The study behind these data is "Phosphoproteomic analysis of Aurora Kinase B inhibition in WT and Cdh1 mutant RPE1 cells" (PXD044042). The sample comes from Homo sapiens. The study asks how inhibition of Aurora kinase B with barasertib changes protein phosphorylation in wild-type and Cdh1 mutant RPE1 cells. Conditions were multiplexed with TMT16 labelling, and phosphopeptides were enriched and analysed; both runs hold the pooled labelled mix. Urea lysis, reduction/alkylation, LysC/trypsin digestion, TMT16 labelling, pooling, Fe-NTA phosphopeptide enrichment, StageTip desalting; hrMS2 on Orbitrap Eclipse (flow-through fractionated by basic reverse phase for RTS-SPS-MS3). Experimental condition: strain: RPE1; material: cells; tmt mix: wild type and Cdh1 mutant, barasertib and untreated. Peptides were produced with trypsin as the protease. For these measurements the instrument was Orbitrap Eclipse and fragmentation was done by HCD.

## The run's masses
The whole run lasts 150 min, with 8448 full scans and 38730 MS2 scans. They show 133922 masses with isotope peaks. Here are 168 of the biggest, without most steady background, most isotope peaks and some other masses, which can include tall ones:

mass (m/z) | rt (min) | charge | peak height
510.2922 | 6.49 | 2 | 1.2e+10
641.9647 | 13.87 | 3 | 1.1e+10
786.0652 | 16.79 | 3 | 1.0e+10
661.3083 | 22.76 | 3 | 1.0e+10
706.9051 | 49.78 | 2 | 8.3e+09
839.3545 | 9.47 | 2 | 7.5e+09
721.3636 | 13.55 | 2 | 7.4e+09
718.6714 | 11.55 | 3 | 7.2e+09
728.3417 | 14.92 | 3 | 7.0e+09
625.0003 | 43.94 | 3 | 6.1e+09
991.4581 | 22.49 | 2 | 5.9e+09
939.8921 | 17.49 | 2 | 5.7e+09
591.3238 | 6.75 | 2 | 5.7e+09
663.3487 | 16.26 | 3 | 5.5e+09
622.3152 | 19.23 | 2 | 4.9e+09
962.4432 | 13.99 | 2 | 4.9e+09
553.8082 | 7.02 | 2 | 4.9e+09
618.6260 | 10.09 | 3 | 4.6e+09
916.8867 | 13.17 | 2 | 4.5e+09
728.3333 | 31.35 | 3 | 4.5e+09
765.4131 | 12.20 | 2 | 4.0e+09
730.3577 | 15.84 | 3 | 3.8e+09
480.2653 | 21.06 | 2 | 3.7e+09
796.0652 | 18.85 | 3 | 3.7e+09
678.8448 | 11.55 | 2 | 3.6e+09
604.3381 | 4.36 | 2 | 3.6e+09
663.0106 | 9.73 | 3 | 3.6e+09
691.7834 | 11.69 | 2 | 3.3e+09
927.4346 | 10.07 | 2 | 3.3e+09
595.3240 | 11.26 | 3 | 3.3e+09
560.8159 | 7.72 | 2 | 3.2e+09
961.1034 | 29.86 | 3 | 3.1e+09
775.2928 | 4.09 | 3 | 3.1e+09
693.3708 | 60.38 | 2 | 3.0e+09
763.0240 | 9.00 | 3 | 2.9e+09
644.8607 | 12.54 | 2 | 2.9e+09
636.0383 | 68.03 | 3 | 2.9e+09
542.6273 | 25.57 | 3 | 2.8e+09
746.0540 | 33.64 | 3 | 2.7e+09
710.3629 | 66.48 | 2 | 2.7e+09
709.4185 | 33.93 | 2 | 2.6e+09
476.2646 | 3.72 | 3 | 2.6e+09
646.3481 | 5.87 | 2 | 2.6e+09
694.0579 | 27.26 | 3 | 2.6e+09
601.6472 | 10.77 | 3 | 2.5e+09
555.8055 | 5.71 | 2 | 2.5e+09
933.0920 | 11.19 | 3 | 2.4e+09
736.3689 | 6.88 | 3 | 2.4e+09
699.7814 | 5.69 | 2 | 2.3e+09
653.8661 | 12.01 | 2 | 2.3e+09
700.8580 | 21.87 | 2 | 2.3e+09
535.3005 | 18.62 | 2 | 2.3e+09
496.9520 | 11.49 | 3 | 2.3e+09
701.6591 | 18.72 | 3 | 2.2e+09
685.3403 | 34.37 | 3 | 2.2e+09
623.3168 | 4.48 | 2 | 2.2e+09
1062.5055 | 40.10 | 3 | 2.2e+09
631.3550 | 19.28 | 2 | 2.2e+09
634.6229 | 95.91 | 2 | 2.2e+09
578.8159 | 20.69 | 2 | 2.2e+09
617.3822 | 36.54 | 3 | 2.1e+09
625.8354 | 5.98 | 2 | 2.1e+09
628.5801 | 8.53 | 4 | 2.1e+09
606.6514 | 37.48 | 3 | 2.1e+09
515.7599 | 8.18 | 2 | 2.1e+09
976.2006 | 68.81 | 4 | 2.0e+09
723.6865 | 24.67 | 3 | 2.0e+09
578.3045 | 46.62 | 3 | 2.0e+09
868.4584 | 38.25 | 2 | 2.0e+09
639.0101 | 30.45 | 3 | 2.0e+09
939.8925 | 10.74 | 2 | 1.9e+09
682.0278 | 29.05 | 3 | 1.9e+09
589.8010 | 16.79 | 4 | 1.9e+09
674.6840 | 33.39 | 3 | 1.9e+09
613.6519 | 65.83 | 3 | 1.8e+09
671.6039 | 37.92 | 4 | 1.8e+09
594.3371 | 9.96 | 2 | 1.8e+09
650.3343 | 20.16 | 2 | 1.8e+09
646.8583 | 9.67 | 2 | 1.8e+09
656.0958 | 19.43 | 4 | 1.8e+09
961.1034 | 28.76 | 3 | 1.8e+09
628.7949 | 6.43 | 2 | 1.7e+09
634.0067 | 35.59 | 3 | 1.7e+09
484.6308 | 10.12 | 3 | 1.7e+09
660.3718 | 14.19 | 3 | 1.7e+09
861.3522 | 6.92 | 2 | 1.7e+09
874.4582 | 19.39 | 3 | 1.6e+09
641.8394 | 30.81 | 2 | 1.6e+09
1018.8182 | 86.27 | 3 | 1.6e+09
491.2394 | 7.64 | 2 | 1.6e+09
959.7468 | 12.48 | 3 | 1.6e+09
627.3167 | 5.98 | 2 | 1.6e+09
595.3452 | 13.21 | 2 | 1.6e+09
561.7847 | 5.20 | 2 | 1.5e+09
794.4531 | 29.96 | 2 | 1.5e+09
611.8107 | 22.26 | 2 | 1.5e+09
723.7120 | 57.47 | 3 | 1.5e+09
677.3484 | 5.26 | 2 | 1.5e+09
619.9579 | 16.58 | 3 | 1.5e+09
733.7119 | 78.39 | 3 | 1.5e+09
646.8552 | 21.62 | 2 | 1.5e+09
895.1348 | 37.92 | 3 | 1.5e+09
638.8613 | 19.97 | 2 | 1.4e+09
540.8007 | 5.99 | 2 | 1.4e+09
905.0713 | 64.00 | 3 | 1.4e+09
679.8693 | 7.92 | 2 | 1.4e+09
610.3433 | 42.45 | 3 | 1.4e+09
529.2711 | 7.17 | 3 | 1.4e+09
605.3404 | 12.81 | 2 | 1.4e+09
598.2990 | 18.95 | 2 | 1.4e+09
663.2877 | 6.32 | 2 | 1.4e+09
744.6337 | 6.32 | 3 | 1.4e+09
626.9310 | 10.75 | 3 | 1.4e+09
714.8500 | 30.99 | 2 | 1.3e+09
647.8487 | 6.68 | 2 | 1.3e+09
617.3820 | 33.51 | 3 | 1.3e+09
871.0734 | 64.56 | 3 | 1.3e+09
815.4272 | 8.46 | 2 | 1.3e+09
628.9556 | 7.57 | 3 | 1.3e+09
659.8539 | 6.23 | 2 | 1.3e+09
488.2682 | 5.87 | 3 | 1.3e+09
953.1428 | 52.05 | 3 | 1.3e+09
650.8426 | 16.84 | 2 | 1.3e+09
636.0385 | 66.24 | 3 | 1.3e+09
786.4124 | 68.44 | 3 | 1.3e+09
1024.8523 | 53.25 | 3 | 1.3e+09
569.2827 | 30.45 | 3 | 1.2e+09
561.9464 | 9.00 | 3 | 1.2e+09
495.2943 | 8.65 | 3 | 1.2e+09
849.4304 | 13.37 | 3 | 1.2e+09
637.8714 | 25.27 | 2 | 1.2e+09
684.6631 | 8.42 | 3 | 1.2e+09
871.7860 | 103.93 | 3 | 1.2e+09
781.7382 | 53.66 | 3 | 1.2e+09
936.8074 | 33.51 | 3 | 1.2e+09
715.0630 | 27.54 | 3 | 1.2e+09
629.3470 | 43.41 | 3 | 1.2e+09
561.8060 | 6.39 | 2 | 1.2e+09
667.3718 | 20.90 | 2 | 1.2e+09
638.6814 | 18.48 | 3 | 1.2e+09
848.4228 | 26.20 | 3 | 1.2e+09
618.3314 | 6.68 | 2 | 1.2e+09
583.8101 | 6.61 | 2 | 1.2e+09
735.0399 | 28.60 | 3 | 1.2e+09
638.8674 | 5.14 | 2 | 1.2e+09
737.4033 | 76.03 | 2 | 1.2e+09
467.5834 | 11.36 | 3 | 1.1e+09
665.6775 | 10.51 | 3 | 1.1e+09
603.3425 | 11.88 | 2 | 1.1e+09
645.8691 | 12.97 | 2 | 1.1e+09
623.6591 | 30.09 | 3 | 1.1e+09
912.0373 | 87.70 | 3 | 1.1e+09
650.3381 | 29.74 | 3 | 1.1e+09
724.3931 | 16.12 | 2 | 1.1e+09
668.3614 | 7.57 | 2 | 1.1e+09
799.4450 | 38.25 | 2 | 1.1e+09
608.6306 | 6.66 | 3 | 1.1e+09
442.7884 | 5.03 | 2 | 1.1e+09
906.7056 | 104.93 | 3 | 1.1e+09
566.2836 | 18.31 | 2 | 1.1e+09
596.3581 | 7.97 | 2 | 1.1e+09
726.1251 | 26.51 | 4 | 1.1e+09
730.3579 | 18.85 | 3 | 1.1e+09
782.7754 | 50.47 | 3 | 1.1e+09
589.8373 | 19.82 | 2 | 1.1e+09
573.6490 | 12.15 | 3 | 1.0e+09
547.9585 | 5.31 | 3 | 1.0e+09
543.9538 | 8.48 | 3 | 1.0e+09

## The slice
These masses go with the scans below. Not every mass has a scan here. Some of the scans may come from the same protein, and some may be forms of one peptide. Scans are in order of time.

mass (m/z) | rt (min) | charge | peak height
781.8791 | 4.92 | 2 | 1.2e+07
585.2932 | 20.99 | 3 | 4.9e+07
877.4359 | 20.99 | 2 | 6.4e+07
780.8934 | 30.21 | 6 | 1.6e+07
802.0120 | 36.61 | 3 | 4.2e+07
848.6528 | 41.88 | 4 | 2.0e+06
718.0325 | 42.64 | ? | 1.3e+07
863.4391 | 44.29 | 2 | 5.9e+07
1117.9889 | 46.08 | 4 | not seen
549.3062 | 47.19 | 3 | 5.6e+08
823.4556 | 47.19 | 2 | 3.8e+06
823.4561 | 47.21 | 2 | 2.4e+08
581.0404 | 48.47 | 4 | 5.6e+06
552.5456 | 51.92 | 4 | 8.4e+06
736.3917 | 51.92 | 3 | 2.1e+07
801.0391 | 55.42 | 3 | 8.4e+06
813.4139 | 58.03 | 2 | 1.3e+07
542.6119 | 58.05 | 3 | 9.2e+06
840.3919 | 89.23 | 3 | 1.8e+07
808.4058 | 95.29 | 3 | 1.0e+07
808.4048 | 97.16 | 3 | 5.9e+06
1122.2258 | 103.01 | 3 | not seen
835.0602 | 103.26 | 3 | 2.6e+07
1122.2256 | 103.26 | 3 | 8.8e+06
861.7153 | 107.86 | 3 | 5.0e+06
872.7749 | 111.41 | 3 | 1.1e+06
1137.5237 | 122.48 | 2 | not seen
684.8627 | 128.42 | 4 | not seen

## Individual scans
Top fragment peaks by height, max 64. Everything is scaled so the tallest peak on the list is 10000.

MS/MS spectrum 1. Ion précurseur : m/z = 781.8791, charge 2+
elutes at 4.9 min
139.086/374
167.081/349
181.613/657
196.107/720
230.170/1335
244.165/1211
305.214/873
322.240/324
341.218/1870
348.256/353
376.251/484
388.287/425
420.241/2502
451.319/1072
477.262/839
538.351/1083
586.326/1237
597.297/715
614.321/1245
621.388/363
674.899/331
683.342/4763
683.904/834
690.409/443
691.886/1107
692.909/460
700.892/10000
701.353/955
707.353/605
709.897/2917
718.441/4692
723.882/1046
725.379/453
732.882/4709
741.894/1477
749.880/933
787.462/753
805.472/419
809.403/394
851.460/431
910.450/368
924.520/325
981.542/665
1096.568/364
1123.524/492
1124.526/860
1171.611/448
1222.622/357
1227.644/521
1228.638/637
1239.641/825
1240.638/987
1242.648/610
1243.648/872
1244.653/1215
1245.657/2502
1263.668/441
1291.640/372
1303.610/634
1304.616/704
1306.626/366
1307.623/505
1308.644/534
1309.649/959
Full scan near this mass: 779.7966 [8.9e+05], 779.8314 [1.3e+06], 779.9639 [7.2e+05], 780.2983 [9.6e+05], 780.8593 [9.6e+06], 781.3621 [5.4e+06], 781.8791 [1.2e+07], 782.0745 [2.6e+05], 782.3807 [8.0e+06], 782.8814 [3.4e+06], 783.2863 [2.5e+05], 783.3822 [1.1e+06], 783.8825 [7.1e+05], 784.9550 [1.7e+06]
ID: [+304.2071]-DGHS[+79.9663]PM[+15.9949]SK[+304.2071] (fairly confident)
Protein: Microtubule-associated protein 1A (MAP1A, P78559)
Fragment matches:
m/z 305.214: whole tag
m/z 420.241: b1
m/z 451.319: y1
m/z 477.262: b2
m/z 538.351: y2
m/z 586.326: a3
m/z 614.321: b3
m/z 621.388: y3-CH4SO
m/z 683.342: b4-H3PO4
m/z 718.441: y4-CH4SO
m/z 749.880: precursor-CH4SO++
m/z 851.460: y5-H3PO4

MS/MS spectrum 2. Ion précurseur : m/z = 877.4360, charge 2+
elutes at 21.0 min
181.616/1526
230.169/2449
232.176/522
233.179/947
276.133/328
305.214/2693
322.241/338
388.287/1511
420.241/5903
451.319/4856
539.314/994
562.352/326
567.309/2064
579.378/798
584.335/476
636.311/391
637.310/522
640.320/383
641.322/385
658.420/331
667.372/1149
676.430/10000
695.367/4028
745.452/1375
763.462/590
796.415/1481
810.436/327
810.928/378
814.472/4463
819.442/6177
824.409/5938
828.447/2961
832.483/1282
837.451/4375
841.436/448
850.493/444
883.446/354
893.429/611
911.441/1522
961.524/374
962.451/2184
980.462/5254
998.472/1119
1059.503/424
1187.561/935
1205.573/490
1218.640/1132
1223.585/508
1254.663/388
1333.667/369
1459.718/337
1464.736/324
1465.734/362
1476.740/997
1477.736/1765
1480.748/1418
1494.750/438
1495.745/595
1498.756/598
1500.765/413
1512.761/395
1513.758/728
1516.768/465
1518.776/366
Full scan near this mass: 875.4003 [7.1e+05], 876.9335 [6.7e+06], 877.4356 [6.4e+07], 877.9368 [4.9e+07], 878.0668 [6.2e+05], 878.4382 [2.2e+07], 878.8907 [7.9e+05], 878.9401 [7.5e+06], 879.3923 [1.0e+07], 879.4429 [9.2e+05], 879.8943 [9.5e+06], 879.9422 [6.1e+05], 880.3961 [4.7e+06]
ID: [+304.2071]-DFQESS[+79.9663]PQK[+304.2071] (confident)
Protein: Microtubule-associated protein 1A (MAP1A, P78559)
Fragment matches:
m/z 276.133: int. FQ
m/z 305.214: whole tag
m/z 420.241: b1
m/z 451.319: y1
m/z 539.314: a2
m/z 562.352: y2-NH3
m/z 567.309: b2
m/z 579.378: y2
m/z 658.420: y3-H2O
m/z 667.372: a3
m/z 676.430: y3
m/z 695.367: b3
m/z 745.452: y4-H3PO4
m/z 796.415: a4
m/z 824.409: b4
m/z 828.447: precursor-H3PO4++
m/z 832.483: y5-H3PO4
m/z 883.446: a5
m/z 893.429: b5-H2O
m/z 911.441: b5
m/z 961.524: y6-H3PO4
m/z 980.462: b6-H3PO4
m/z 1059.503: y6
m/z 1187.561: y7
m/z 1205.573: b8-H3PO4

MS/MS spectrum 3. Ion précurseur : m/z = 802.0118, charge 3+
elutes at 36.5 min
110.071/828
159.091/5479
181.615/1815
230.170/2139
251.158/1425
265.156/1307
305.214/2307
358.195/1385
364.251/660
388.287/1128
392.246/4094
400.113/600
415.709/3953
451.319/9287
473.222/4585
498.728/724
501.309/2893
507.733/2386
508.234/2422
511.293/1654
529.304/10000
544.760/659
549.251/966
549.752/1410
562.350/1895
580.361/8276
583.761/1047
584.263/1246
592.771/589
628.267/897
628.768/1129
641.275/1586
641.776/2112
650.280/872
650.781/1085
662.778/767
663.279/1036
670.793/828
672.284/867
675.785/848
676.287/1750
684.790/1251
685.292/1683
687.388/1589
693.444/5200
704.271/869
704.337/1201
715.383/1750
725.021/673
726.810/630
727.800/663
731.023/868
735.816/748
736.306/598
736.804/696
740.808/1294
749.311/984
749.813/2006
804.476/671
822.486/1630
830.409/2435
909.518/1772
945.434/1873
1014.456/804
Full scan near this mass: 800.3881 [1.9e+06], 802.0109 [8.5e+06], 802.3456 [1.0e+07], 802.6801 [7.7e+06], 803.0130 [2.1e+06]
ID: [+304.2071]-SHWDDS[+79.9663]TS[+79.9663]DSELEK[+304.2071] (leaning); or [+304.2071]-SHWDDS[+79.9663]T[+79.9663]SDSELEK[+304.2071] (doubtful)
Protein: Microtubule-associated protein 1A (MAP1A, P78559)
Fragment matches (first sequence):
m/z 110.071: H immonium
m/z 159.091: W immonium
m/z 265.156: b2++
m/z 305.214: whole tag
m/z 358.195: b3++
m/z 364.251: a1
m/z 392.246: b1
m/z 415.709: b4++
m/z 451.319: y1
m/z 473.222: b5++
m/z 501.309: a2
m/z 507.733: b6-H3PO4++
m/z 508.234: b6-H3PO4++ isotope
m/z 511.293: b2-H2O
m/z 529.304: b2
m/z 562.350: y2-H2O
m/z 580.361: y2
m/z 687.388: a3
m/z 693.444: y3
m/z 715.383: b3
m/z 804.476: y4-H2O
m/z 822.486: y4
m/z 830.409: b4
m/z 909.518: y5
m/z 945.434: b5
m/z 1014.456: b6-H3PO4

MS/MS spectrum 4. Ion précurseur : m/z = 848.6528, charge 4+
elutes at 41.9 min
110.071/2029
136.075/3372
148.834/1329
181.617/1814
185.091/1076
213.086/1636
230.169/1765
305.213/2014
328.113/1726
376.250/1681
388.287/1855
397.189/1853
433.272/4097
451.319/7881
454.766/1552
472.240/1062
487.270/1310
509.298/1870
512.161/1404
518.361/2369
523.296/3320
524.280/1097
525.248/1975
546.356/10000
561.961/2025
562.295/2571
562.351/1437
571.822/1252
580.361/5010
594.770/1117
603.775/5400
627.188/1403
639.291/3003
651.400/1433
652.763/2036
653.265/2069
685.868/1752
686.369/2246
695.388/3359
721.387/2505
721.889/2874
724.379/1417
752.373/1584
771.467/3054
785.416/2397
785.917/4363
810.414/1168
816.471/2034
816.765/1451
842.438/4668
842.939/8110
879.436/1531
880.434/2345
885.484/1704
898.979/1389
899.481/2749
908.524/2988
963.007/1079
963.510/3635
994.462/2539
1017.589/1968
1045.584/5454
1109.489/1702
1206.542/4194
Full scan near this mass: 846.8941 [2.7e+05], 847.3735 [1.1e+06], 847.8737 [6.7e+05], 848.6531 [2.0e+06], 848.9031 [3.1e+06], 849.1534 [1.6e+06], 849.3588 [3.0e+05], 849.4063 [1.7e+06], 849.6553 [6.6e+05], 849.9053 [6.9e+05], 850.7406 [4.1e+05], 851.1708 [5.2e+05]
ID: [+304.2071]-AGIPQHHPPMAQNLQYPDDS[+79.9663]DDEK[+304.2071] (confident)
Protein: Nectin-1 (NECTIN1, Q15223)
Fragment matches:
m/z 110.071: H immonium
m/z 136.075: Y immonium
m/z 185.091: int. PD-CO
m/z 213.086: int. PD
m/z 305.213: whole tag
m/z 328.113: int. PDD
m/z 376.250: b1
m/z 397.189: int. PPMA
m/z 433.272: b2
m/z 451.319: y1
m/z 454.766: b6++
m/z 518.361: a3
m/z 523.296: b7++
m/z 525.248: int. PPMAQ
m/z 546.356: b3
m/z 561.961: b13+++
m/z 562.295: b13+++ isotope
m/z 562.351: y2-H2O
m/z 571.822: b8++
m/z 580.361: y2
m/z 603.775: y8-H3PO4++
m/z 639.291: int. PPMAQN
m/z 652.763: y8++
m/z 653.265: y8++ isotope
m/z 685.868: b10++
m/z 686.369: b10++ isotope
m/z 695.388: y3
m/z 721.387: b11++
m/z 721.889: b11++ isotope
m/z 771.467: b5
m/z 785.416: b12++
m/z 785.917: b12++ isotope
m/z 810.414: y4
m/z 842.438: b13++
m/z 842.939: b13++ isotope
m/z 879.436: y5-H3PO4
m/z 898.979: b14++
m/z 899.481: b14++ isotope
m/z 908.524: b6
m/z 963.007: b15++
m/z 994.462: y6-H3PO4
m/z 1017.589: a7
m/z 1045.584: b7
m/z 1109.489: y7-H3PO4
m/z 1206.542: y8-H3PO4

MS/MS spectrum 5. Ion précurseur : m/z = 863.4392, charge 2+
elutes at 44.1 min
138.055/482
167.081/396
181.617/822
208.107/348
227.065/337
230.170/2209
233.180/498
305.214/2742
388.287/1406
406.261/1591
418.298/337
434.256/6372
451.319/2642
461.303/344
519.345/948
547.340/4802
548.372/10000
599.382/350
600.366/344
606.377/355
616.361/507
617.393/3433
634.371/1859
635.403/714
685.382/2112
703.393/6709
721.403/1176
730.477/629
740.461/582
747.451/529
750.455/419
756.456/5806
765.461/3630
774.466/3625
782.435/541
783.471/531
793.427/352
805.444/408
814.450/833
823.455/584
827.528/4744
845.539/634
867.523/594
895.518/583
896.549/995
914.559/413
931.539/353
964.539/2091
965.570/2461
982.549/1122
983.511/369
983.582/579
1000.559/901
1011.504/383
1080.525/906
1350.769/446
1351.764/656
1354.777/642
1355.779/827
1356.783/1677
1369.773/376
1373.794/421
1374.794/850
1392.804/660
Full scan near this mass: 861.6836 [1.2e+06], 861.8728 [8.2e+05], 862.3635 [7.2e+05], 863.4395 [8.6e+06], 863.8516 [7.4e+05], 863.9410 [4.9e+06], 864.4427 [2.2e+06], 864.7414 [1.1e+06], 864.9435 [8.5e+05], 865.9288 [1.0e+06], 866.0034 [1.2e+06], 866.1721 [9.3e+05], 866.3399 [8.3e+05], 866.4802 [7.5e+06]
ID: [+304.2071]-ELSS[+79.9663]PIS[+79.9663]PK[+304.2071] (fairly confident)
Protein: Microtubule-associated protein 1A (MAP1A, P78559)
Fragment matches:
m/z 305.214: whole tag
m/z 406.261: a1
m/z 434.256: b1
m/z 451.319: y1
m/z 519.345: a2
m/z 547.340: b2
m/z 548.372: y2
m/z 606.377: a3
m/z 616.361: b3-H2O
m/z 617.393: y3-H3PO4
m/z 634.371: b3
m/z 703.393: b4-H3PO4
m/z 730.477: y4-H3PO4
m/z 814.450: precursor-H3PO4++
m/z 827.528: y5-H3PO4
m/z 983.511: a6
m/z 1011.504: b6
m/z 1080.525: b7-H3PO4

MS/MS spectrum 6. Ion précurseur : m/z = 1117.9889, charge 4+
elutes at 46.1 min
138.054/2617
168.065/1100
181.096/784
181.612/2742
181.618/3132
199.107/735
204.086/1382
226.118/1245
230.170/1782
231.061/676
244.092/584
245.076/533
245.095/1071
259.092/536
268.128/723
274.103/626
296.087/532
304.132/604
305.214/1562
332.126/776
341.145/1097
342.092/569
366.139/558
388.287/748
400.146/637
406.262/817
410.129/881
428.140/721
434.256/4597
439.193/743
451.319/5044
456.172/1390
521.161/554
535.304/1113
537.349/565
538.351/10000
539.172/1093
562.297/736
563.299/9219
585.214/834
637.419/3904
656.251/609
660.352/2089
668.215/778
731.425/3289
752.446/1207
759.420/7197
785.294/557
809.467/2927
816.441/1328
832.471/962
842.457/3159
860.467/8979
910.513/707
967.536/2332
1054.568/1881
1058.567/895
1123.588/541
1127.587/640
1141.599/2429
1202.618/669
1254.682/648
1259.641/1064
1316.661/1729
ID: [+304.2071]-EEPVTPTSGGGPM[+15.9949]S[+79.9663]PQDDEAEEESDNELSSGTGDVSK[+304.2071] (fairly confident); or [+304.2071]-EEPVTPTSGGGPM[+15.9949]SPQDDEAEEES[+79.9663]DNELSSGTGDVSK[+304.2071] (doubtful)
Protein: Rab GTPase-activating protein 1-like (RABGAP1L, Q5R372)
Fragment matches (first sequence):
m/z 181.096: int. TP-H2O
m/z 199.107: int. TP
m/z 226.118: int. PQ
m/z 231.061: int. DD
m/z 244.092: int. QD
m/z 245.076: int. DE
m/z 245.095: int. PM[+15.9949]
m/z 259.092: int. EE
m/z 274.103: int. TGD
m/z 305.214: whole tag
m/z 341.145: int. PQD
m/z 406.262: a1
m/z 434.256: b1
m/z 451.319: y1
m/z 456.172: int. PQDD
m/z 535.304: a2
m/z 538.351: y2
m/z 562.297: y9-H2O++
m/z 563.299: b2
m/z 585.214: int. PQDDE
m/z 637.419: y3
m/z 656.251: int. PQDDEA
m/z 660.352: b3
m/z 731.425: a4
m/z 752.446: y4
m/z 759.420: b4
m/z 809.467: y5
m/z 832.471: a5
m/z 842.457: b5-H2O
m/z 860.467: b5
m/z 910.513: y6
m/z 967.536: y7
m/z 1054.568: y8
m/z 1058.567: b7
m/z 1123.588: y9-H2O
m/z 1127.587: b8-H2O
m/z 1141.599: y9
m/z 1202.618: b9
m/z 1254.682: y10
m/z 1259.641: b10
m/z 1316.661: b11

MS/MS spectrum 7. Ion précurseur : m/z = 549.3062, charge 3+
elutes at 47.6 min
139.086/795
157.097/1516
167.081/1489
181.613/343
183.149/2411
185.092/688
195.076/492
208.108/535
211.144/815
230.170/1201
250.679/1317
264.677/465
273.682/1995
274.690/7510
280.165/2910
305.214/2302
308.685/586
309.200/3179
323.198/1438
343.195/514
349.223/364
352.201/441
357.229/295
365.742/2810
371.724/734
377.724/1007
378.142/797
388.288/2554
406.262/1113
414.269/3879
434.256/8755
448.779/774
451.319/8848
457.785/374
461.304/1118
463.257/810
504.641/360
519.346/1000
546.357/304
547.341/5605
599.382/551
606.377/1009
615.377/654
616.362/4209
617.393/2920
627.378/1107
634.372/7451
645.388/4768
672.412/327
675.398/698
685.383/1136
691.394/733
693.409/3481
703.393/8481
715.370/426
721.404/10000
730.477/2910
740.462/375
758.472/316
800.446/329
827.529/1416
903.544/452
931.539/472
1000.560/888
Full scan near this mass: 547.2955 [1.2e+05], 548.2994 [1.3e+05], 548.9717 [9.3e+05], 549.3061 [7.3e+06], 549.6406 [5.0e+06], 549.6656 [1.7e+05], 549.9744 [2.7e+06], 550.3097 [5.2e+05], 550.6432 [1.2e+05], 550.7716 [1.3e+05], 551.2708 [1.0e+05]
Compared with scan 5, the neutral mass is about 79.97 Da lighter. The peaks in common include scan 5's b1, b2, b3 and y1. Shifted by that mass: that scan's b6 to 931.539.
ID: [+304.2071]-ELSSPIS[+79.9663]PK[+304.2071] (confident)
Protein: Microtubule-associated protein 1A (MAP1A, P78559)
Fragment matches:
m/z 157.097: int. SP-CO
m/z 167.081: int. SP-H2O
m/z 183.149: int. PI-CO
m/z 185.092: int. SP
m/z 211.144: int. PI
m/z 274.690: y2++
m/z 305.214: whole tag
m/z 309.200: y3-H3PO4++
m/z 365.742: y4-H3PO4++
m/z 378.142: int. PIS[+79.9663]
m/z 406.262: a1
m/z 414.269: y5-H3PO4++
m/z 434.256: b1
m/z 451.319: y1
m/z 457.785: y6-H3PO4++
m/z 463.257: y5++
m/z 519.346: a2
m/z 547.341: b2
m/z 606.377: a3
m/z 616.362: b3-H2O
m/z 617.393: y3-H3PO4
m/z 634.372: b3
m/z 693.409: a4
m/z 703.393: b4-H2O
m/z 715.370: y3
m/z 721.404: b4
m/z 730.477: y4-H3PO4
m/z 800.446: b5-H2O
m/z 827.529: y5-H3PO4
m/z 903.544: a6
m/z 931.539: b6
m/z 1000.560: b7-H3PO4

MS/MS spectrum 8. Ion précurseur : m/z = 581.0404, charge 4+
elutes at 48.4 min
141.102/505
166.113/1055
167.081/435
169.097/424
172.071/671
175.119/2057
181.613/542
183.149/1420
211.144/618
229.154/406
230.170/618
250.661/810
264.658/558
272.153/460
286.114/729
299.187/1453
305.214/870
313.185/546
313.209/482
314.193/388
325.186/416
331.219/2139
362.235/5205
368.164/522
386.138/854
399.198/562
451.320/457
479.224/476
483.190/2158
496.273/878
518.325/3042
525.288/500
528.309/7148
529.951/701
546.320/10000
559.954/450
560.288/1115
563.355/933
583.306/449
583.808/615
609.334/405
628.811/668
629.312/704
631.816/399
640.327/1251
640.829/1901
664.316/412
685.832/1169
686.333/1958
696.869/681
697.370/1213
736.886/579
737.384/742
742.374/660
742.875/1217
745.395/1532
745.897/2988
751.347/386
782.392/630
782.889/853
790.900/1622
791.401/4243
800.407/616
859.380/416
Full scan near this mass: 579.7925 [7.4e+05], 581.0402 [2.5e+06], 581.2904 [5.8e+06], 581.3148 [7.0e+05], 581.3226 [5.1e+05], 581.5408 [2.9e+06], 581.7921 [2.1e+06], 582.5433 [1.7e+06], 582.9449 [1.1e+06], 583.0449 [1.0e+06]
ID: [+304.2071]-GPSPPLNGNILSC[+57.0215]S[+79.9663]PDRR (leaning); or [+304.2071]-GPSPPLNGNILS[+79.9663]C[+57.0215]SPDRR (doubtful)
Protein: Microtubule-associated protein 1A (MAP1A, P78559)
Fragment matches (first sequence):
m/z 166.113: y2++
m/z 172.071: int. NG
m/z 175.119: y1
m/z 183.149: int. PL-CO
m/z 211.144: int. PL
m/z 272.153: y4++
m/z 286.114: int. NGN
m/z 305.214: whole tag
m/z 313.209: y2-H2O
m/z 314.193: y2-NH3
m/z 325.186: int. PLN
m/z 331.219: y2
m/z 362.235: b1
m/z 399.198: int. LNGN
m/z 518.325: a3
m/z 525.288: y4-H2O
m/z 528.309: b3-H2O
m/z 546.320: b3
m/z 609.334: int. PLNGNI
m/z 628.811: y11-H3PO4++
m/z 629.312: y11-H3PO4++ isotope
m/z 685.832: y12-H3PO4++
m/z 686.333: y12-H3PO4++ isotope
m/z 742.374: y13-H3PO4++
m/z 790.900: y14-H3PO4++
m/z 859.380: y7-H3PO4

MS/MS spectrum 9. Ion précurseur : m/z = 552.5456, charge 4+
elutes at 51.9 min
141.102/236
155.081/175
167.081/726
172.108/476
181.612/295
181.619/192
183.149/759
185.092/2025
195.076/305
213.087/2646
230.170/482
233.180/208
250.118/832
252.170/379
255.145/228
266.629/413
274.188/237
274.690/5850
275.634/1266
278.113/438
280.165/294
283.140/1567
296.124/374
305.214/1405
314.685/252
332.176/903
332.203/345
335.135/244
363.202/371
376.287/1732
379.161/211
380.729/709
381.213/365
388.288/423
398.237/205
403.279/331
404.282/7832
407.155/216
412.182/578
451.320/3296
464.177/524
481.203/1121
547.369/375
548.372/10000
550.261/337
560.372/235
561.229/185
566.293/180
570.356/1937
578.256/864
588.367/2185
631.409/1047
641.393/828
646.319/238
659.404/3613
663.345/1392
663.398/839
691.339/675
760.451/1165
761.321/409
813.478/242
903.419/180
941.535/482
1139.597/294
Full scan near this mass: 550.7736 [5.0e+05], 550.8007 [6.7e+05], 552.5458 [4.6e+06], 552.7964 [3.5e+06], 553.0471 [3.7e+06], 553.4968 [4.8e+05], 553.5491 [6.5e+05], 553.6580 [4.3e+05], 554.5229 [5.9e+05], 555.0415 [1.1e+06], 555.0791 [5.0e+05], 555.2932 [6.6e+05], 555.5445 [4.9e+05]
ID: [+304.2071]-VPSAPGQES[+79.9663]PIPDPK[+304.2071] (confident)
Protein: Microtubule-associated protein 1A (MAP1A, P78559)
Fragment matches:
m/z 155.081: int. PG
m/z 167.081: int. PS-H2O
m/z 185.092: int. PS
m/z 213.087: int. PD
m/z 274.690: y2++
m/z 283.140: int. PGQ
m/z 305.214: whole tag
m/z 332.203: y3++
m/z 376.287: a1
m/z 380.729: y4++
m/z 404.282: b1
m/z 412.182: int. PGQE
m/z 451.320: y1
m/z 548.372: y2
m/z 560.372: a3
m/z 570.356: b3-H2O
m/z 588.367: b3
m/z 631.409: a4
m/z 641.393: b4-H2O
m/z 659.404: b4
m/z 663.398: y3
m/z 760.451: y4
m/z 813.478: b6
m/z 941.535: b7
m/z 1139.597: b9-H3PO4

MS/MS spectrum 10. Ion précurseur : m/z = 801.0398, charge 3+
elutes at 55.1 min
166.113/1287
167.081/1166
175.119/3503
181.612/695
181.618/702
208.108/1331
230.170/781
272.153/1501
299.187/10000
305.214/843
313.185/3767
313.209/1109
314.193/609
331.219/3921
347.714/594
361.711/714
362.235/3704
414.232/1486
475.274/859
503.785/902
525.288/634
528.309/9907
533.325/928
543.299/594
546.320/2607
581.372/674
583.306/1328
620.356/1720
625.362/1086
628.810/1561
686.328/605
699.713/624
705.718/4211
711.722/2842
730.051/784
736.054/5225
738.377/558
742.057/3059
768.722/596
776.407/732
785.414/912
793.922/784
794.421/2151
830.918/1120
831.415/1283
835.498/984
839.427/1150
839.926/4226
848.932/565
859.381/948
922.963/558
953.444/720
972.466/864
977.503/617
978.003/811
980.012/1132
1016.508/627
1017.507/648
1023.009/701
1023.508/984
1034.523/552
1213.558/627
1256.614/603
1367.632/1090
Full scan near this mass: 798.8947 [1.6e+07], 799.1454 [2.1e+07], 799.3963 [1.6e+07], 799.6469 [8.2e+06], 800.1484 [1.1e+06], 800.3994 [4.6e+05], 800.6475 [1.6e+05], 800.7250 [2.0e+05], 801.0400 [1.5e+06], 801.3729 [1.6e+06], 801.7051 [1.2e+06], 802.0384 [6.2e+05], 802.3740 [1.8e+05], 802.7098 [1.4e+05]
ID: [+304.2071]-GPS[+79.9663]PPLNGNILSC[+57.0215]S[+79.9663]PDRR (leaning); or [+304.2071]-GPS[+79.9663]PPLNGNILS[+79.9663]C[+57.0215]SPDRR (doubtful)
Protein: Microtubule-associated protein 1A (MAP1A, P78559)
Fragment matches (first sequence):
m/z 166.113: y2++
m/z 175.119: y1
m/z 272.153: y4++
m/z 305.214: whole tag
m/z 313.209: y2-H2O
m/z 314.193: y2-NH3
m/z 331.219: y2
m/z 362.235: b1
m/z 525.288: y4-H2O
m/z 528.309: b3-H3PO4
m/z 543.299: y4
m/z 625.362: b4-H3PO4
m/z 628.810: y11-H3PO4++
m/z 835.498: b6-H3PO4
m/z 839.427: y15-H3PO4++
m/z 859.381: y7-H3PO4
m/z 972.466: y8-H3PO4
m/z 1256.614: y11-H3PO4

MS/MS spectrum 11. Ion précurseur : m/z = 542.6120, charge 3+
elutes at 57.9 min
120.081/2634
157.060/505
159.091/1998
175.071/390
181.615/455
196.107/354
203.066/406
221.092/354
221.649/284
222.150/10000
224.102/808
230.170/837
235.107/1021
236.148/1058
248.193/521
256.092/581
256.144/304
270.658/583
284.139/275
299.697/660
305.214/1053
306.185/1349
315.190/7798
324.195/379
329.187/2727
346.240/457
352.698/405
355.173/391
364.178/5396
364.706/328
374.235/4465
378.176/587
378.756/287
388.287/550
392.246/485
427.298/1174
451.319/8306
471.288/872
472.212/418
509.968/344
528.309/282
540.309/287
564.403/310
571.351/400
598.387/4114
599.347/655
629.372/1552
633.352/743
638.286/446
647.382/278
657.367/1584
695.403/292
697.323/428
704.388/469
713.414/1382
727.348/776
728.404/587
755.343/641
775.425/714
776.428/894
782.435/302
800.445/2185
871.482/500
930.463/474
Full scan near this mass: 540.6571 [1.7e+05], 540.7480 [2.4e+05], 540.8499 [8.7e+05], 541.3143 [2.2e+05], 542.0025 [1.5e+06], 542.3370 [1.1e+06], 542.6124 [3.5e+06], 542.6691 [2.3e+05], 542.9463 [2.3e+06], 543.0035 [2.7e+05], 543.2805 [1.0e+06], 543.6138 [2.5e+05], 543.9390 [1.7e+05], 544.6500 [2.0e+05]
ID: [+304.2071]-S[+79.9663]PWASDFK[+304.2071] (confident)
Protein: Microtubule-associated protein 1A (MAP1A, P78559)
Fragment matches:
m/z 120.081: F immonium
m/z 159.091: W immonium
m/z 299.697: y2++
m/z 305.214: whole tag
m/z 355.173: int. PWA
m/z 451.319: y1
m/z 471.288: b2-H3PO4
m/z 472.212: b1
m/z 598.387: y2
m/z 657.367: b3-H3PO4
m/z 695.403: y3-H2O
m/z 713.414: y3
m/z 727.348: a3
m/z 728.404: b4-H3PO4
m/z 755.343: b3
m/z 782.435: y4-H2O
m/z 800.445: y4
m/z 871.482: y5
m/z 930.463: b6-H3PO4

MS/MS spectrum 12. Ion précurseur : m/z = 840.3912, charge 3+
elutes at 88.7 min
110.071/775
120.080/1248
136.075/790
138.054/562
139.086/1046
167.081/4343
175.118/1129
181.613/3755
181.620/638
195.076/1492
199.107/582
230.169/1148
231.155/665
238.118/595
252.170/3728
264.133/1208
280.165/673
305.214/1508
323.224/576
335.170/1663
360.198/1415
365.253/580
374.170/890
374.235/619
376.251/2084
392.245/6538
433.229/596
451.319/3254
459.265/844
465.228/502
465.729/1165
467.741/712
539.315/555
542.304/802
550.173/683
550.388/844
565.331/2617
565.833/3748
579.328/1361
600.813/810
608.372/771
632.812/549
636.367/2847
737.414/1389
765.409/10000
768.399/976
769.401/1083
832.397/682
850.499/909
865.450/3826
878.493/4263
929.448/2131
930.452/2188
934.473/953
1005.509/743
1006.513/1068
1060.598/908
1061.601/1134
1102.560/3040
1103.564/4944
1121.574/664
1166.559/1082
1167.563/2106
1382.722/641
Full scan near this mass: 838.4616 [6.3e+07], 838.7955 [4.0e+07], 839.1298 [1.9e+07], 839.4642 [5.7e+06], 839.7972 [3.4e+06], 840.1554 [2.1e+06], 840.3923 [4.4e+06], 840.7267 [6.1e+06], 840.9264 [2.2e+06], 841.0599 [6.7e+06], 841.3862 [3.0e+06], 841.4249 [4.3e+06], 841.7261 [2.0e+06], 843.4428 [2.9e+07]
ID: [+304.2071]-SPFEIIS[+79.9663]PPAS[+79.9663]PPEM[+15.9949]VGQR (confident)
Protein: Microtubule-associated protein 1A (MAP1A, P78559)
Fragment matches:
m/z 120.080: F immonium
m/z 175.118: y1
m/z 305.214: whole tag
m/z 360.198: y3
m/z 374.170: int. PFE
m/z 392.245: b1
m/z 433.229: y8-CH4SO++
m/z 459.265: y4
m/z 465.228: y8++
m/z 542.304: y5-CH4SO
m/z 608.372: a3
m/z 636.367: b3
m/z 737.414: a4
m/z 765.409: b4
m/z 768.399: y7-CH4SO
m/z 832.397: y7
m/z 850.499: a5
m/z 865.450: y8-CH4SO
m/z 878.493: b5
m/z 929.448: y8
m/z 930.452: y8 isotope
m/z 1060.598: b7-H3PO4
m/z 1061.601: b7-H3PO4 isotope
m/z 1166.559: y11-H3PO4

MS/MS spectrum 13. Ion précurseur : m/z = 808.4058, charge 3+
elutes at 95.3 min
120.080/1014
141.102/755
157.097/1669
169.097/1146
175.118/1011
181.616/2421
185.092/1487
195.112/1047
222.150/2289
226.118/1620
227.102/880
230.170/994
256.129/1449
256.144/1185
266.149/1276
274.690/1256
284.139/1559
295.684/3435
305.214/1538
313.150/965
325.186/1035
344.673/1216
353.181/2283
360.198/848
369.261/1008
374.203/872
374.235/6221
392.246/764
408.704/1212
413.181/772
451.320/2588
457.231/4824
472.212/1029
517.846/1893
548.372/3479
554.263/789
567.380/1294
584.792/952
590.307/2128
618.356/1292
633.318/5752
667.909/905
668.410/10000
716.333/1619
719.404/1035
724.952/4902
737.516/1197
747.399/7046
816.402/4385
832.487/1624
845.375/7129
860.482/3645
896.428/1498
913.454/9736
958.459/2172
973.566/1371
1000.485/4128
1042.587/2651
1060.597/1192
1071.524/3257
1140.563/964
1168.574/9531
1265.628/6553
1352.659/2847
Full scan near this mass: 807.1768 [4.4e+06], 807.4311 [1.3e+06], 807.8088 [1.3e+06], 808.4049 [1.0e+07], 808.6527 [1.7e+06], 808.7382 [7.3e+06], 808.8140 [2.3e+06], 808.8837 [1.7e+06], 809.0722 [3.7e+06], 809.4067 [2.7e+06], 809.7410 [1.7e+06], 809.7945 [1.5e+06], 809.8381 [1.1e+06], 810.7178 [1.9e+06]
ID: [+304.2071]-S[+79.9663]PFEIISPPASPPEMVGQR (confident)
Protein: Microtubule-associated protein 1A (MAP1A, P78559)
Fragment matches:
m/z 120.080: F immonium
m/z 141.102: int. PA-CO
m/z 157.097: int. VG
m/z 169.097: int. PA
m/z 175.118: y1
m/z 185.092: int. SP
m/z 195.112: int. PP
m/z 227.102: int. PE
m/z 256.129: int. PAS
m/z 266.149: int. PPA
m/z 305.214: whole tag
m/z 353.181: int. SPPA
m/z 360.198: y3
m/z 408.704: y7++
m/z 457.231: y8++
m/z 472.212: b1
m/z 554.263: int. PPEMV
m/z 584.792: y11++
m/z 590.307: y5
m/z 618.356: b3-H3PO4
m/z 633.318: y12++
m/z 716.333: b3
m/z 747.399: b4-H3PO4
m/z 816.402: y7
m/z 845.375: b4
m/z 860.482: b5-H3PO4
m/z 896.428: y8-NH3
m/z 913.454: y8
m/z 958.459: b5
m/z 973.566: b6-H3PO4
m/z 1000.485: y9
m/z 1060.597: b7-H3PO4
m/z 1140.563: b7-H2O
m/z 1168.574: y11
m/z 1265.628: y12

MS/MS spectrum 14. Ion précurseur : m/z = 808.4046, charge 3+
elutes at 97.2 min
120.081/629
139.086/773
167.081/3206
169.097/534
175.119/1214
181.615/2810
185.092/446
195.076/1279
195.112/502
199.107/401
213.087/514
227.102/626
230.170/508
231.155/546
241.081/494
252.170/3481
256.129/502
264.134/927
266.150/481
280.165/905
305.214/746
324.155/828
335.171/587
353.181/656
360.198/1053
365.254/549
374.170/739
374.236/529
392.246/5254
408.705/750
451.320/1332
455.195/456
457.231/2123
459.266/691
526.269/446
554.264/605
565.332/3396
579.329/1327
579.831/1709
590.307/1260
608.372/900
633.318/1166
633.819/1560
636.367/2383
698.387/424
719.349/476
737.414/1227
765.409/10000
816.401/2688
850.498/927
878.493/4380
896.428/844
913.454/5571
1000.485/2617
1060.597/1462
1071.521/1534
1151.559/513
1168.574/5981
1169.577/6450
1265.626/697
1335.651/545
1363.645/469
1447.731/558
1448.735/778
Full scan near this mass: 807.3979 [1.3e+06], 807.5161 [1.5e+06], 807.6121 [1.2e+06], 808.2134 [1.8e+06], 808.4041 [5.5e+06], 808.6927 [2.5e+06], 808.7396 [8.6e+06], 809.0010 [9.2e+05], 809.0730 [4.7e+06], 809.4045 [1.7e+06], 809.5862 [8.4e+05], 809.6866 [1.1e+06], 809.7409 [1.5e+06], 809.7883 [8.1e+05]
Same precursor as scan 13, but 2 min later. A modification may sit on another residue here, which would move the fragments between the two sites. Shared peaks include scan 13's y7, y7++, y8, y8++, y9, y11, y12 and y12++.
ID: [+304.2071]-SPFEIIS[+79.9663]PPASPPEMVGQR (confident)
Protein: Microtubule-associated protein 1A (MAP1A, P78559)
Fragment matches:
m/z 120.081: F immonium
m/z 167.081: int. SP-H2O
m/z 169.097: int. PA
m/z 175.119: y1
m/z 185.092: int. SP
m/z 195.112: int. PP
m/z 199.107: int. PE-CO
m/z 227.102: int. PE
m/z 256.129: int. PAS
m/z 266.150: int. PPA
m/z 305.214: whole tag
m/z 324.155: int. PPE
m/z 353.181: int. PPAS
m/z 360.198: y3
m/z 374.170: int. PFE
m/z 392.246: b1
m/z 408.705: y7++
m/z 455.195: int. PPEM
m/z 457.231: y8++
m/z 459.266: y4
m/z 554.264: int. PPEMV
m/z 590.307: y5
m/z 608.372: a3
m/z 633.318: y12++
m/z 633.819: y12++ isotope
m/z 636.367: b3
m/z 719.349: y6
m/z 737.414: a4
m/z 765.409: b4
m/z 816.401: y7
m/z 850.498: a5
m/z 878.493: b5
m/z 896.428: y8-NH3
m/z 913.454: y8
m/z 1000.485: y9
m/z 1060.597: b7-H3PO4
m/z 1071.521: y10
m/z 1151.559: y11-NH3
m/z 1168.574: y11
m/z 1169.577: y11 isotope
m/z 1265.626: y12
m/z 1447.731: y14-H3PO4
m/z 1448.735: y14-H3PO4 isotope

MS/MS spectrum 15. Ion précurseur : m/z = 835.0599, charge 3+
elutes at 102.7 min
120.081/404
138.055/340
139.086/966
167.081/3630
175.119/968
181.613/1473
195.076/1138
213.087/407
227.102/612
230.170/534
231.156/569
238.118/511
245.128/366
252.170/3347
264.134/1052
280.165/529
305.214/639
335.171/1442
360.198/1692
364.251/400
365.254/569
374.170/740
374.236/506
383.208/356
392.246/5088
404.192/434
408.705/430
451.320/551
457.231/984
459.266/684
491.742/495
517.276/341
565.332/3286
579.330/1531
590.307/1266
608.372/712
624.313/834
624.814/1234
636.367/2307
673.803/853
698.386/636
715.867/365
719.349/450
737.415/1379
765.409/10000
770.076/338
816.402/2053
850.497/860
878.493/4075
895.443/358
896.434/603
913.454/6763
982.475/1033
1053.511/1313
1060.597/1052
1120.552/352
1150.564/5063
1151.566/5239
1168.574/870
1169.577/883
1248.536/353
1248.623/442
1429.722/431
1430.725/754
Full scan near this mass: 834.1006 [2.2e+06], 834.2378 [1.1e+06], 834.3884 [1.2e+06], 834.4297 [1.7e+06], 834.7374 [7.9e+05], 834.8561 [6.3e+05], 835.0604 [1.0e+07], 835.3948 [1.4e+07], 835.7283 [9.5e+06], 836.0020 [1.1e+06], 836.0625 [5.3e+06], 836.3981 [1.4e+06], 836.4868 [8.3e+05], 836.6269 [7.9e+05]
Relative to scan 13, the neutral mass is about 79.96 Da heavier. The peaks in common include scan 13's y1, y3, y5, y7, y7++, y8 and y8++. Moved by the same mass: scan 13's y11 to 1248.536.
ID: [+304.2071]-SPFEIIS[+79.9663]PPAS[+79.9663]PPEMVGQR (confident)
Protein: Microtubule-associated protein 1A (MAP1A, P78559)
Fragment matches:
m/z 120.081: F immonium
m/z 175.119: y1
m/z 227.102: int. PE
m/z 245.128: int. PF
m/z 305.214: whole tag
m/z 360.198: y3
m/z 364.251: a1
m/z 374.170: int. PFE
m/z 392.246: b1
m/z 408.705: y7++
m/z 457.231: y8++
m/z 459.266: y4
m/z 491.742: y9-H3PO4++
m/z 590.307: y5
m/z 608.372: a3
m/z 624.313: y12-H3PO4++
m/z 624.814: y12-H3PO4++ isotope
m/z 636.367: b3
m/z 719.349: y6
m/z 737.415: a4
m/z 765.409: b4
m/z 816.402: y7
m/z 850.497: a5
m/z 878.493: b5
m/z 895.443: y8-H2O
m/z 896.434: y8-NH3
m/z 913.454: y8
m/z 982.475: y9-H3PO4
m/z 1053.511: y10-H3PO4
m/z 1060.597: b7-H3PO4
m/z 1150.564: y11-H3PO4
m/z 1151.566: y11-H3PO4 isotope
m/z 1248.536: y11

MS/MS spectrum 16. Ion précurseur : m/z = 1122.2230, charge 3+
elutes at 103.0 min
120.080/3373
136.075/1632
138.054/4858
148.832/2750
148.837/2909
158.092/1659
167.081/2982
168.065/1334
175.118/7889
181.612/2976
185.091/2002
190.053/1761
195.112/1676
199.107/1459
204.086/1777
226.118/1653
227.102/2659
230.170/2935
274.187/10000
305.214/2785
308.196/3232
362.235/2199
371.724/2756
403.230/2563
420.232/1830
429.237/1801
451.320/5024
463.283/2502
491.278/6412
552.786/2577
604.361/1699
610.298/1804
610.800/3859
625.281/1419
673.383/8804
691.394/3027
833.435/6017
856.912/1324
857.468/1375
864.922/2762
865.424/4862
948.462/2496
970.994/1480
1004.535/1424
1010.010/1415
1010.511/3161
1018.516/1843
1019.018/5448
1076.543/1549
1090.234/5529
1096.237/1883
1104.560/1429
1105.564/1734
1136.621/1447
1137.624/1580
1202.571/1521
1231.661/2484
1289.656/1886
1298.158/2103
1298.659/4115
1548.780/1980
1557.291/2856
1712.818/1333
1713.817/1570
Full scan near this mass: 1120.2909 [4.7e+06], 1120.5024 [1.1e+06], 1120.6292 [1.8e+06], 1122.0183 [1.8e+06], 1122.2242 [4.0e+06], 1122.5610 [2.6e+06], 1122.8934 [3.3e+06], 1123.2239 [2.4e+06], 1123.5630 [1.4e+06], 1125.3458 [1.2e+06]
ID: [+304.2071]-GELSPS[+79.9663]FLNPPLPPSIDDRDLSTEEVR (leaning); or [+304.2071]-GELS[+79.9663]PSFLNPPLPPSIDDRDLSTEEVR (doubtful)
Protein: Microtubule-associated protein 1A (MAP1A, P78559)
Fragment matches (first sequence):
m/z 120.080: F immonium
m/z 158.092: y1-NH3
m/z 167.081: int. SP-H2O
m/z 175.118: y1
m/z 185.091: int. SP
m/z 195.112: int. PP
m/z 274.187: y2
m/z 305.214: whole tag
m/z 308.196: int. PPL
m/z 362.235: b1
m/z 403.230: y3
m/z 463.283: a2
m/z 491.278: b2
m/z 552.786: y9++
m/z 604.361: b3
m/z 610.298: y10++
m/z 625.281: int. PPSIDD
m/z 673.383: b4-H2O
m/z 691.394: b4
m/z 833.435: y7
m/z 857.468: b6-H3PO4
m/z 864.922: y15++
m/z 865.424: y15++ isotope
m/z 948.462: y8
m/z 1004.535: b7-H3PO4
m/z 1010.010: y18-NH3++
m/z 1010.511: y18-NH3++ isotope
m/z 1018.516: y18++
m/z 1104.560: y9
m/z 1105.564: y9 isotope
m/z 1202.571: y10-NH3
m/z 1231.661: b9-H3PO4

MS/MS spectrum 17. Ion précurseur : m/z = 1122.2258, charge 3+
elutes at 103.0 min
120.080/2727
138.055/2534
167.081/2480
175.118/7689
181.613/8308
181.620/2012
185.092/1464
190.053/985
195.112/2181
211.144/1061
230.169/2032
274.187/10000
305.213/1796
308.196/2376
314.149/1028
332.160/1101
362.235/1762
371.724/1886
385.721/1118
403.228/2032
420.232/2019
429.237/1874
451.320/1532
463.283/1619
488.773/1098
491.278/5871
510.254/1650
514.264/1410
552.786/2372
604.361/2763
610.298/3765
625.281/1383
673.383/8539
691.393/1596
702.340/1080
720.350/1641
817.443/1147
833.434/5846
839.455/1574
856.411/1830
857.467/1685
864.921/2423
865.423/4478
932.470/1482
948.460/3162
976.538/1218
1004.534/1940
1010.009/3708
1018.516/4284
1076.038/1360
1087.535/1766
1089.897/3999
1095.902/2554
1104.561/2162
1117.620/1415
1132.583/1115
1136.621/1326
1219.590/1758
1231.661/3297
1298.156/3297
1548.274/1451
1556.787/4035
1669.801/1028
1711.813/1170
ID: [+304.2071]-GELSPS[+79.9663]FLNPPLPPSIDDRDLSTEEVR (leaning); or [+304.2071]-GELS[+79.9663]PSFLNPPLPPSIDDRDLSTEEVR (doubtful)
Protein: Microtubule-associated protein 1A (MAP1A, P78559)
Fragment matches (first sequence):
m/z 120.080: F immonium
m/z 167.081: int. SP-H2O
m/z 175.118: y1
m/z 185.092: int. SP
m/z 195.112: int. PP
m/z 211.144: int. PL
m/z 274.187: y2
m/z 305.213: whole tag
m/z 308.196: int. PPL
m/z 362.235: b1
m/z 403.228: y3
m/z 463.283: a2
m/z 491.278: b2
m/z 510.254: int. PPSID
m/z 514.264: y4-H2O
m/z 552.786: y9++
m/z 604.361: b3
m/z 610.298: y10++
m/z 625.281: int. PPSIDD
m/z 673.383: b4-H2O
m/z 691.393: b4
m/z 702.340: y6-H2O
m/z 720.350: y6
m/z 833.434: y7
m/z 856.411: y15-NH3++
m/z 857.467: b6-H3PO4
m/z 864.921: y15++
m/z 865.423: y15++ isotope
m/z 948.460: y8
m/z 1004.534: b7-H3PO4
m/z 1010.009: y18-NH3++
m/z 1018.516: y18++
m/z 1087.535: y9-NH3
m/z 1104.561: y9
m/z 1117.620: b8-H3PO4
m/z 1219.590: y10
m/z 1231.661: b9-H3PO4
m/z 1711.813: y15-NH3

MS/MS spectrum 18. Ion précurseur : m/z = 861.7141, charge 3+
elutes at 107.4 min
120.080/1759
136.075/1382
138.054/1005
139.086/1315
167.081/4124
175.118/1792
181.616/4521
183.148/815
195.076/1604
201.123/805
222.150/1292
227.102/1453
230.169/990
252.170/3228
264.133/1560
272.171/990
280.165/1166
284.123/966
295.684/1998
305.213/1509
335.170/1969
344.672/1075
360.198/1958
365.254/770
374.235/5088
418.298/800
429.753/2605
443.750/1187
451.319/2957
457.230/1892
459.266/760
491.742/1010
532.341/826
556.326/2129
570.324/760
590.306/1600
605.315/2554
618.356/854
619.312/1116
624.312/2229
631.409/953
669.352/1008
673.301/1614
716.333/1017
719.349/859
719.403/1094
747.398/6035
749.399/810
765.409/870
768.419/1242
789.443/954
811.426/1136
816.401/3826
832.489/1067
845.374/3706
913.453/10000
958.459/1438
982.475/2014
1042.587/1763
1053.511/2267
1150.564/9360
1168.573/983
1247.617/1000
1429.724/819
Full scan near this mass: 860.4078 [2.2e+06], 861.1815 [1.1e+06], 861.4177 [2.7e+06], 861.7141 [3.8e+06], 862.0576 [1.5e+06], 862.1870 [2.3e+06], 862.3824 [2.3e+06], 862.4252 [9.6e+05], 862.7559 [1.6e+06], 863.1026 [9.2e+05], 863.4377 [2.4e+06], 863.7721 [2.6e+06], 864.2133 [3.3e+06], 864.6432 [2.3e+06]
Relative to scan 15, this peptide measures about 79.96 Da heavier. The peaks in common include scan 15's y1, y3, y4, y5, y6, y7, y8 and y8++. Moved by the same mass: that scan's b3 to 716.333, b4 to 845.374, b5 to 958.459.
ID: [+304.2071]-S[+79.9663]PFEIIS[+79.9663]PPAS[+79.9663]PPEMVGQR (confident)
Protein: Microtubule-associated protein 1A (MAP1A, P78559)
Fragment matches:
m/z 120.080: F immonium
m/z 175.118: y1
m/z 227.102: int. PE
m/z 305.213: whole tag
m/z 360.198: y3
m/z 457.230: y8++
m/z 459.266: y4
m/z 491.742: y9-H3PO4++
m/z 590.306: y5
m/z 618.356: b3-H3PO4
m/z 624.312: y12-H3PO4++
m/z 673.301: y12++
m/z 716.333: b3
m/z 719.349: y6
m/z 747.398: b4-H3PO4
m/z 816.401: y7
m/z 845.374: b4
m/z 913.453: y8
m/z 958.459: b5
m/z 982.475: y9-H3PO4
m/z 1053.511: y10-H3PO4
m/z 1150.564: y11-H3PO4
m/z 1247.617: y12-H3PO4

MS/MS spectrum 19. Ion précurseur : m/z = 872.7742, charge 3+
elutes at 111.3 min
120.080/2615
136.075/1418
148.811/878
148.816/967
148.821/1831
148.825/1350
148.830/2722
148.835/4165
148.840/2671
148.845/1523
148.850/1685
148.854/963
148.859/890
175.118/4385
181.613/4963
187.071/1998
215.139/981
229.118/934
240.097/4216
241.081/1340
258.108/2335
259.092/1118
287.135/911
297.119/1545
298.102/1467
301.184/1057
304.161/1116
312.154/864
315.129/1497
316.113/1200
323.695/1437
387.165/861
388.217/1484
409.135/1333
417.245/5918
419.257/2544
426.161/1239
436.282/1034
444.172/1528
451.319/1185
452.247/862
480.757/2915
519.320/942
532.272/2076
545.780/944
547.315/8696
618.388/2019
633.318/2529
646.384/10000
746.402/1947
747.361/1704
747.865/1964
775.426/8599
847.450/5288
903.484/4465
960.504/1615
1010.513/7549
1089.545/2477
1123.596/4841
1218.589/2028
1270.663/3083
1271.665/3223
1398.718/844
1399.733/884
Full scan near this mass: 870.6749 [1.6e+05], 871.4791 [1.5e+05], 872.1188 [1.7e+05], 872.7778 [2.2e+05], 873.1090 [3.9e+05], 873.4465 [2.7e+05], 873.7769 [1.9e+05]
ID: [+304.2071]-NQVEQGEEQFLYTLTDLER (confident)
Protein: Glucocorticoid modulatory element-binding protein 1 (GMEB1, Q9Y692)
Fragment matches:
m/z 120.080: F immonium
m/z 136.075: Y immonium
m/z 175.118: y1
m/z 187.071: int. GE
m/z 215.139: int. TL
m/z 229.118: int. VE
m/z 240.097: int. EQ-H2O
m/z 241.081: int. EE-H2O
m/z 258.108: int. EQ
m/z 259.092: int. EE
m/z 287.135: y2-NH3
m/z 297.119: int. EQG-H2O
m/z 298.102: int. GEE-H2O
m/z 304.161: y2
m/z 315.129: int. EQG
m/z 316.113: int. GEE
m/z 417.245: y3
m/z 419.257: b1
m/z 444.172: int. EQGE
m/z 519.320: a2
m/z 532.272: y4
m/z 547.315: b2
m/z 618.388: a3
m/z 633.318: y5
m/z 646.384: b3
m/z 746.402: y6
m/z 775.426: b4
m/z 847.450: y7
m/z 903.484: b5
m/z 960.504: b6
m/z 1010.513: y8
m/z 1089.545: b7
m/z 1123.596: y9
m/z 1218.589: b8
m/z 1270.663: y10
m/z 1271.665: y10 isotope
m/z 1398.718: y11
m/z 1399.733: y11 isotope

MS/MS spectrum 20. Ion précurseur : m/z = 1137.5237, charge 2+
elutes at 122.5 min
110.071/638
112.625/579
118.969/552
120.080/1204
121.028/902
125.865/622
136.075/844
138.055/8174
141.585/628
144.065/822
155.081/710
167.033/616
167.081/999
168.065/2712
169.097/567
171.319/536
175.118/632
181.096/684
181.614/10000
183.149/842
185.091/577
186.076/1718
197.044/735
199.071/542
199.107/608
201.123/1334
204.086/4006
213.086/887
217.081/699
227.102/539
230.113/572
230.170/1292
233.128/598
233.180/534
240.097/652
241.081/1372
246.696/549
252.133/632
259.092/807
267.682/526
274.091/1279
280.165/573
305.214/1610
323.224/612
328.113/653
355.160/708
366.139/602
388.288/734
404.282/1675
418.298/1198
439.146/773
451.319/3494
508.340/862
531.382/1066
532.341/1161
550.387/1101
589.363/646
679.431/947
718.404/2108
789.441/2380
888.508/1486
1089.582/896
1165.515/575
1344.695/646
ID: no peptide assigned

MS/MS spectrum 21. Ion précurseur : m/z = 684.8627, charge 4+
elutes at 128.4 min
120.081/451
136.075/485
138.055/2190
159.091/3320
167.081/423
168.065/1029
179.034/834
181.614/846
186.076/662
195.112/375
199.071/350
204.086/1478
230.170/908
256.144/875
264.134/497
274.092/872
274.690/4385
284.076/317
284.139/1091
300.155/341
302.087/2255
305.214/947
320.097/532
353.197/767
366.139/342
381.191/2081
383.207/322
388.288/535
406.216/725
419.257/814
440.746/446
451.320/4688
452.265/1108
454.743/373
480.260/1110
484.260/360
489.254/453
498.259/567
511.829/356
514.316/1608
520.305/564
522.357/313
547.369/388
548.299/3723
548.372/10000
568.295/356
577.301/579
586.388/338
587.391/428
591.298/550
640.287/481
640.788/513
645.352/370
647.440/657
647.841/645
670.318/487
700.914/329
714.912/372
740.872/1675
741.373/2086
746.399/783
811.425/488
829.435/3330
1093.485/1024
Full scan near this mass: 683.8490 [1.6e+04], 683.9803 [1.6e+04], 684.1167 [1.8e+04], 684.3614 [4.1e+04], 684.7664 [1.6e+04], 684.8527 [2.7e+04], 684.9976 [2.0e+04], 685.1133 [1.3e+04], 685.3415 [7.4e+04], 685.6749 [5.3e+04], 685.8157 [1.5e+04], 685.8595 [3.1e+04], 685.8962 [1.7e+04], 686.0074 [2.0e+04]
ID: [+304.2071]-NEPTT[+79.9663]PSWLADIPPWVPK[+304.2071] (fairly confident)
Protein: Microtubule-associated protein 1A (MAP1A, P78559)
Fragment matches:
m/z 159.091: W immonium
m/z 195.112: int. PP
m/z 256.144: int. PW-CO
m/z 274.690: y2++
m/z 284.139: int. PW
m/z 300.155: int. LAD
m/z 305.214: whole tag
m/z 381.191: int. PPW
m/z 383.207: int. PWV
m/z 419.257: b1
m/z 451.320: y1
m/z 480.260: int. PPWV
m/z 514.316: y6++
m/z 520.305: a2
m/z 548.299: b2
m/z 548.372: y2
m/z 645.352: b3
m/z 647.440: y3
m/z 670.318: int. PSWLAD
m/z 746.399: b4
m/z 829.435: b5-H3PO4
m/z 1093.485: b7-H2O

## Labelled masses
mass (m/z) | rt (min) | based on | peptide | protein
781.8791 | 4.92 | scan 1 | [+304.2071]-DGHS[+79.9663]PM[+15.9949]SK[+304.2071] | MAP1A
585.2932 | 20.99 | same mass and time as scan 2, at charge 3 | [+304.2071]-DFQESS[+79.9663]PQK[+304.2071] | MAP1A
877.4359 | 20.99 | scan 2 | [+304.2071]-DFQESS[+79.9663]PQK[+304.2071] | MAP1A
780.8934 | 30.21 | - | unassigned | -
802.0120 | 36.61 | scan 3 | [+304.2071]-SHWDDS[+79.9663]TS[+79.9663]DSELEK[+304.2071] (site uncertain) | MAP1A
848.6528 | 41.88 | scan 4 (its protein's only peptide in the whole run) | [+304.2071]-AGIPQHHPPMAQNLQYPDDS[+79.9663]DDEK[+304.2071] | NECTIN1 (rests on one peptide)
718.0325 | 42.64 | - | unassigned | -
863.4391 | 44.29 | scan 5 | [+304.2071]-ELSS[+79.9663]PIS[+79.9663]PK[+304.2071] | MAP1A
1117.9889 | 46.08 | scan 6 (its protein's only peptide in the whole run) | [+304.2071]-EEPVTPTSGGGPM[+15.9949]S[+79.9663]PQDDEAEEESDNELSSGTGDVSK[+304.2071] (site uncertain) | RABGAP1L (rests on one peptide)
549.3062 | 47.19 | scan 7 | [+304.2071]-ELSSPIS[+79.9663]PK[+304.2071] | MAP1A
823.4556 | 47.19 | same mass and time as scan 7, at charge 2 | [+304.2071]-ELSSPIS[+79.9663]PK[+304.2071] | MAP1A
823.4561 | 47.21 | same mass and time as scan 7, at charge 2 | [+304.2071]-ELSSPIS[+79.9663]PK[+304.2071] | MAP1A
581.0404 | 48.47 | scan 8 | [+304.2071]-GPSPPLNGNILSC[+57.0215]S[+79.9663]PDRR (site uncertain) | MAP1A
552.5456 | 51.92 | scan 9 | [+304.2071]-VPSAPGQES[+79.9663]PIPDPK[+304.2071] | MAP1A
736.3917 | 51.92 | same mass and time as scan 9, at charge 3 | [+304.2071]-VPSAPGQES[+79.9663]PIPDPK[+304.2071] | MAP1A
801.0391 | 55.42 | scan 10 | [+304.2071]-GPS[+79.9663]PPLNGNILSC[+57.0215]S[+79.9663]PDRR (site uncertain) | MAP1A
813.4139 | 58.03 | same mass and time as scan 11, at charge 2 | [+304.2071]-S[+79.9663]PWASDFK[+304.2071] | MAP1A
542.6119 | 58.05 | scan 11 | [+304.2071]-S[+79.9663]PWASDFK[+304.2071] | MAP1A
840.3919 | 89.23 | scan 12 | [+304.2071]-SPFEIIS[+79.9663]PPAS[+79.9663]PPEM[+15.9949]VGQR | MAP1A
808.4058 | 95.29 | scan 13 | [+304.2071]-S[+79.9663]PFEIISPPASPPEMVGQR | MAP1A
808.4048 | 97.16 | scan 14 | [+304.2071]-SPFEIIS[+79.9663]PPASPPEMVGQR | MAP1A
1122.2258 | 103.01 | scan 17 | [+304.2071]-GELSPS[+79.9663]FLNPPLPPSIDDRDLSTEEVR (site uncertain) | MAP1A
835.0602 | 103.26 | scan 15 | [+304.2071]-SPFEIIS[+79.9663]PPAS[+79.9663]PPEMVGQR | MAP1A
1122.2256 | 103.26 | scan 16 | [+304.2071]-GELSPS[+79.9663]FLNPPLPPSIDDRDLSTEEVR (site uncertain) | MAP1A
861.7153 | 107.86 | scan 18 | [+304.2071]-S[+79.9663]PFEIIS[+79.9663]PPAS[+79.9663]PPEMVGQR | MAP1A
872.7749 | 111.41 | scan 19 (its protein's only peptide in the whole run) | [+304.2071]-NQVEQGEEQFLYTLTDLER | GMEB1 (rests on one peptide)
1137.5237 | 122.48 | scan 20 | unassigned | -
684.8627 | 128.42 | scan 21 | [+304.2071]-NEPTT[+79.9663]PSWLADIPPWVPK[+304.2071] | MAP1A

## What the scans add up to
- Scans 1, 2, 3, 5, 7, 8, 9, 10, 11, 12, 13, 14, 15, 16, 17, 18 and 21: 10 peptides of Microtubule-associated protein 1A (MAP1A, P78559). These scans cover residues 1749-1765, 1791-1824, 1831-1848, 2016-2024, 2072-2089, 2099-2112, 2446-2472 and 2661-2668 of its 2803 residues.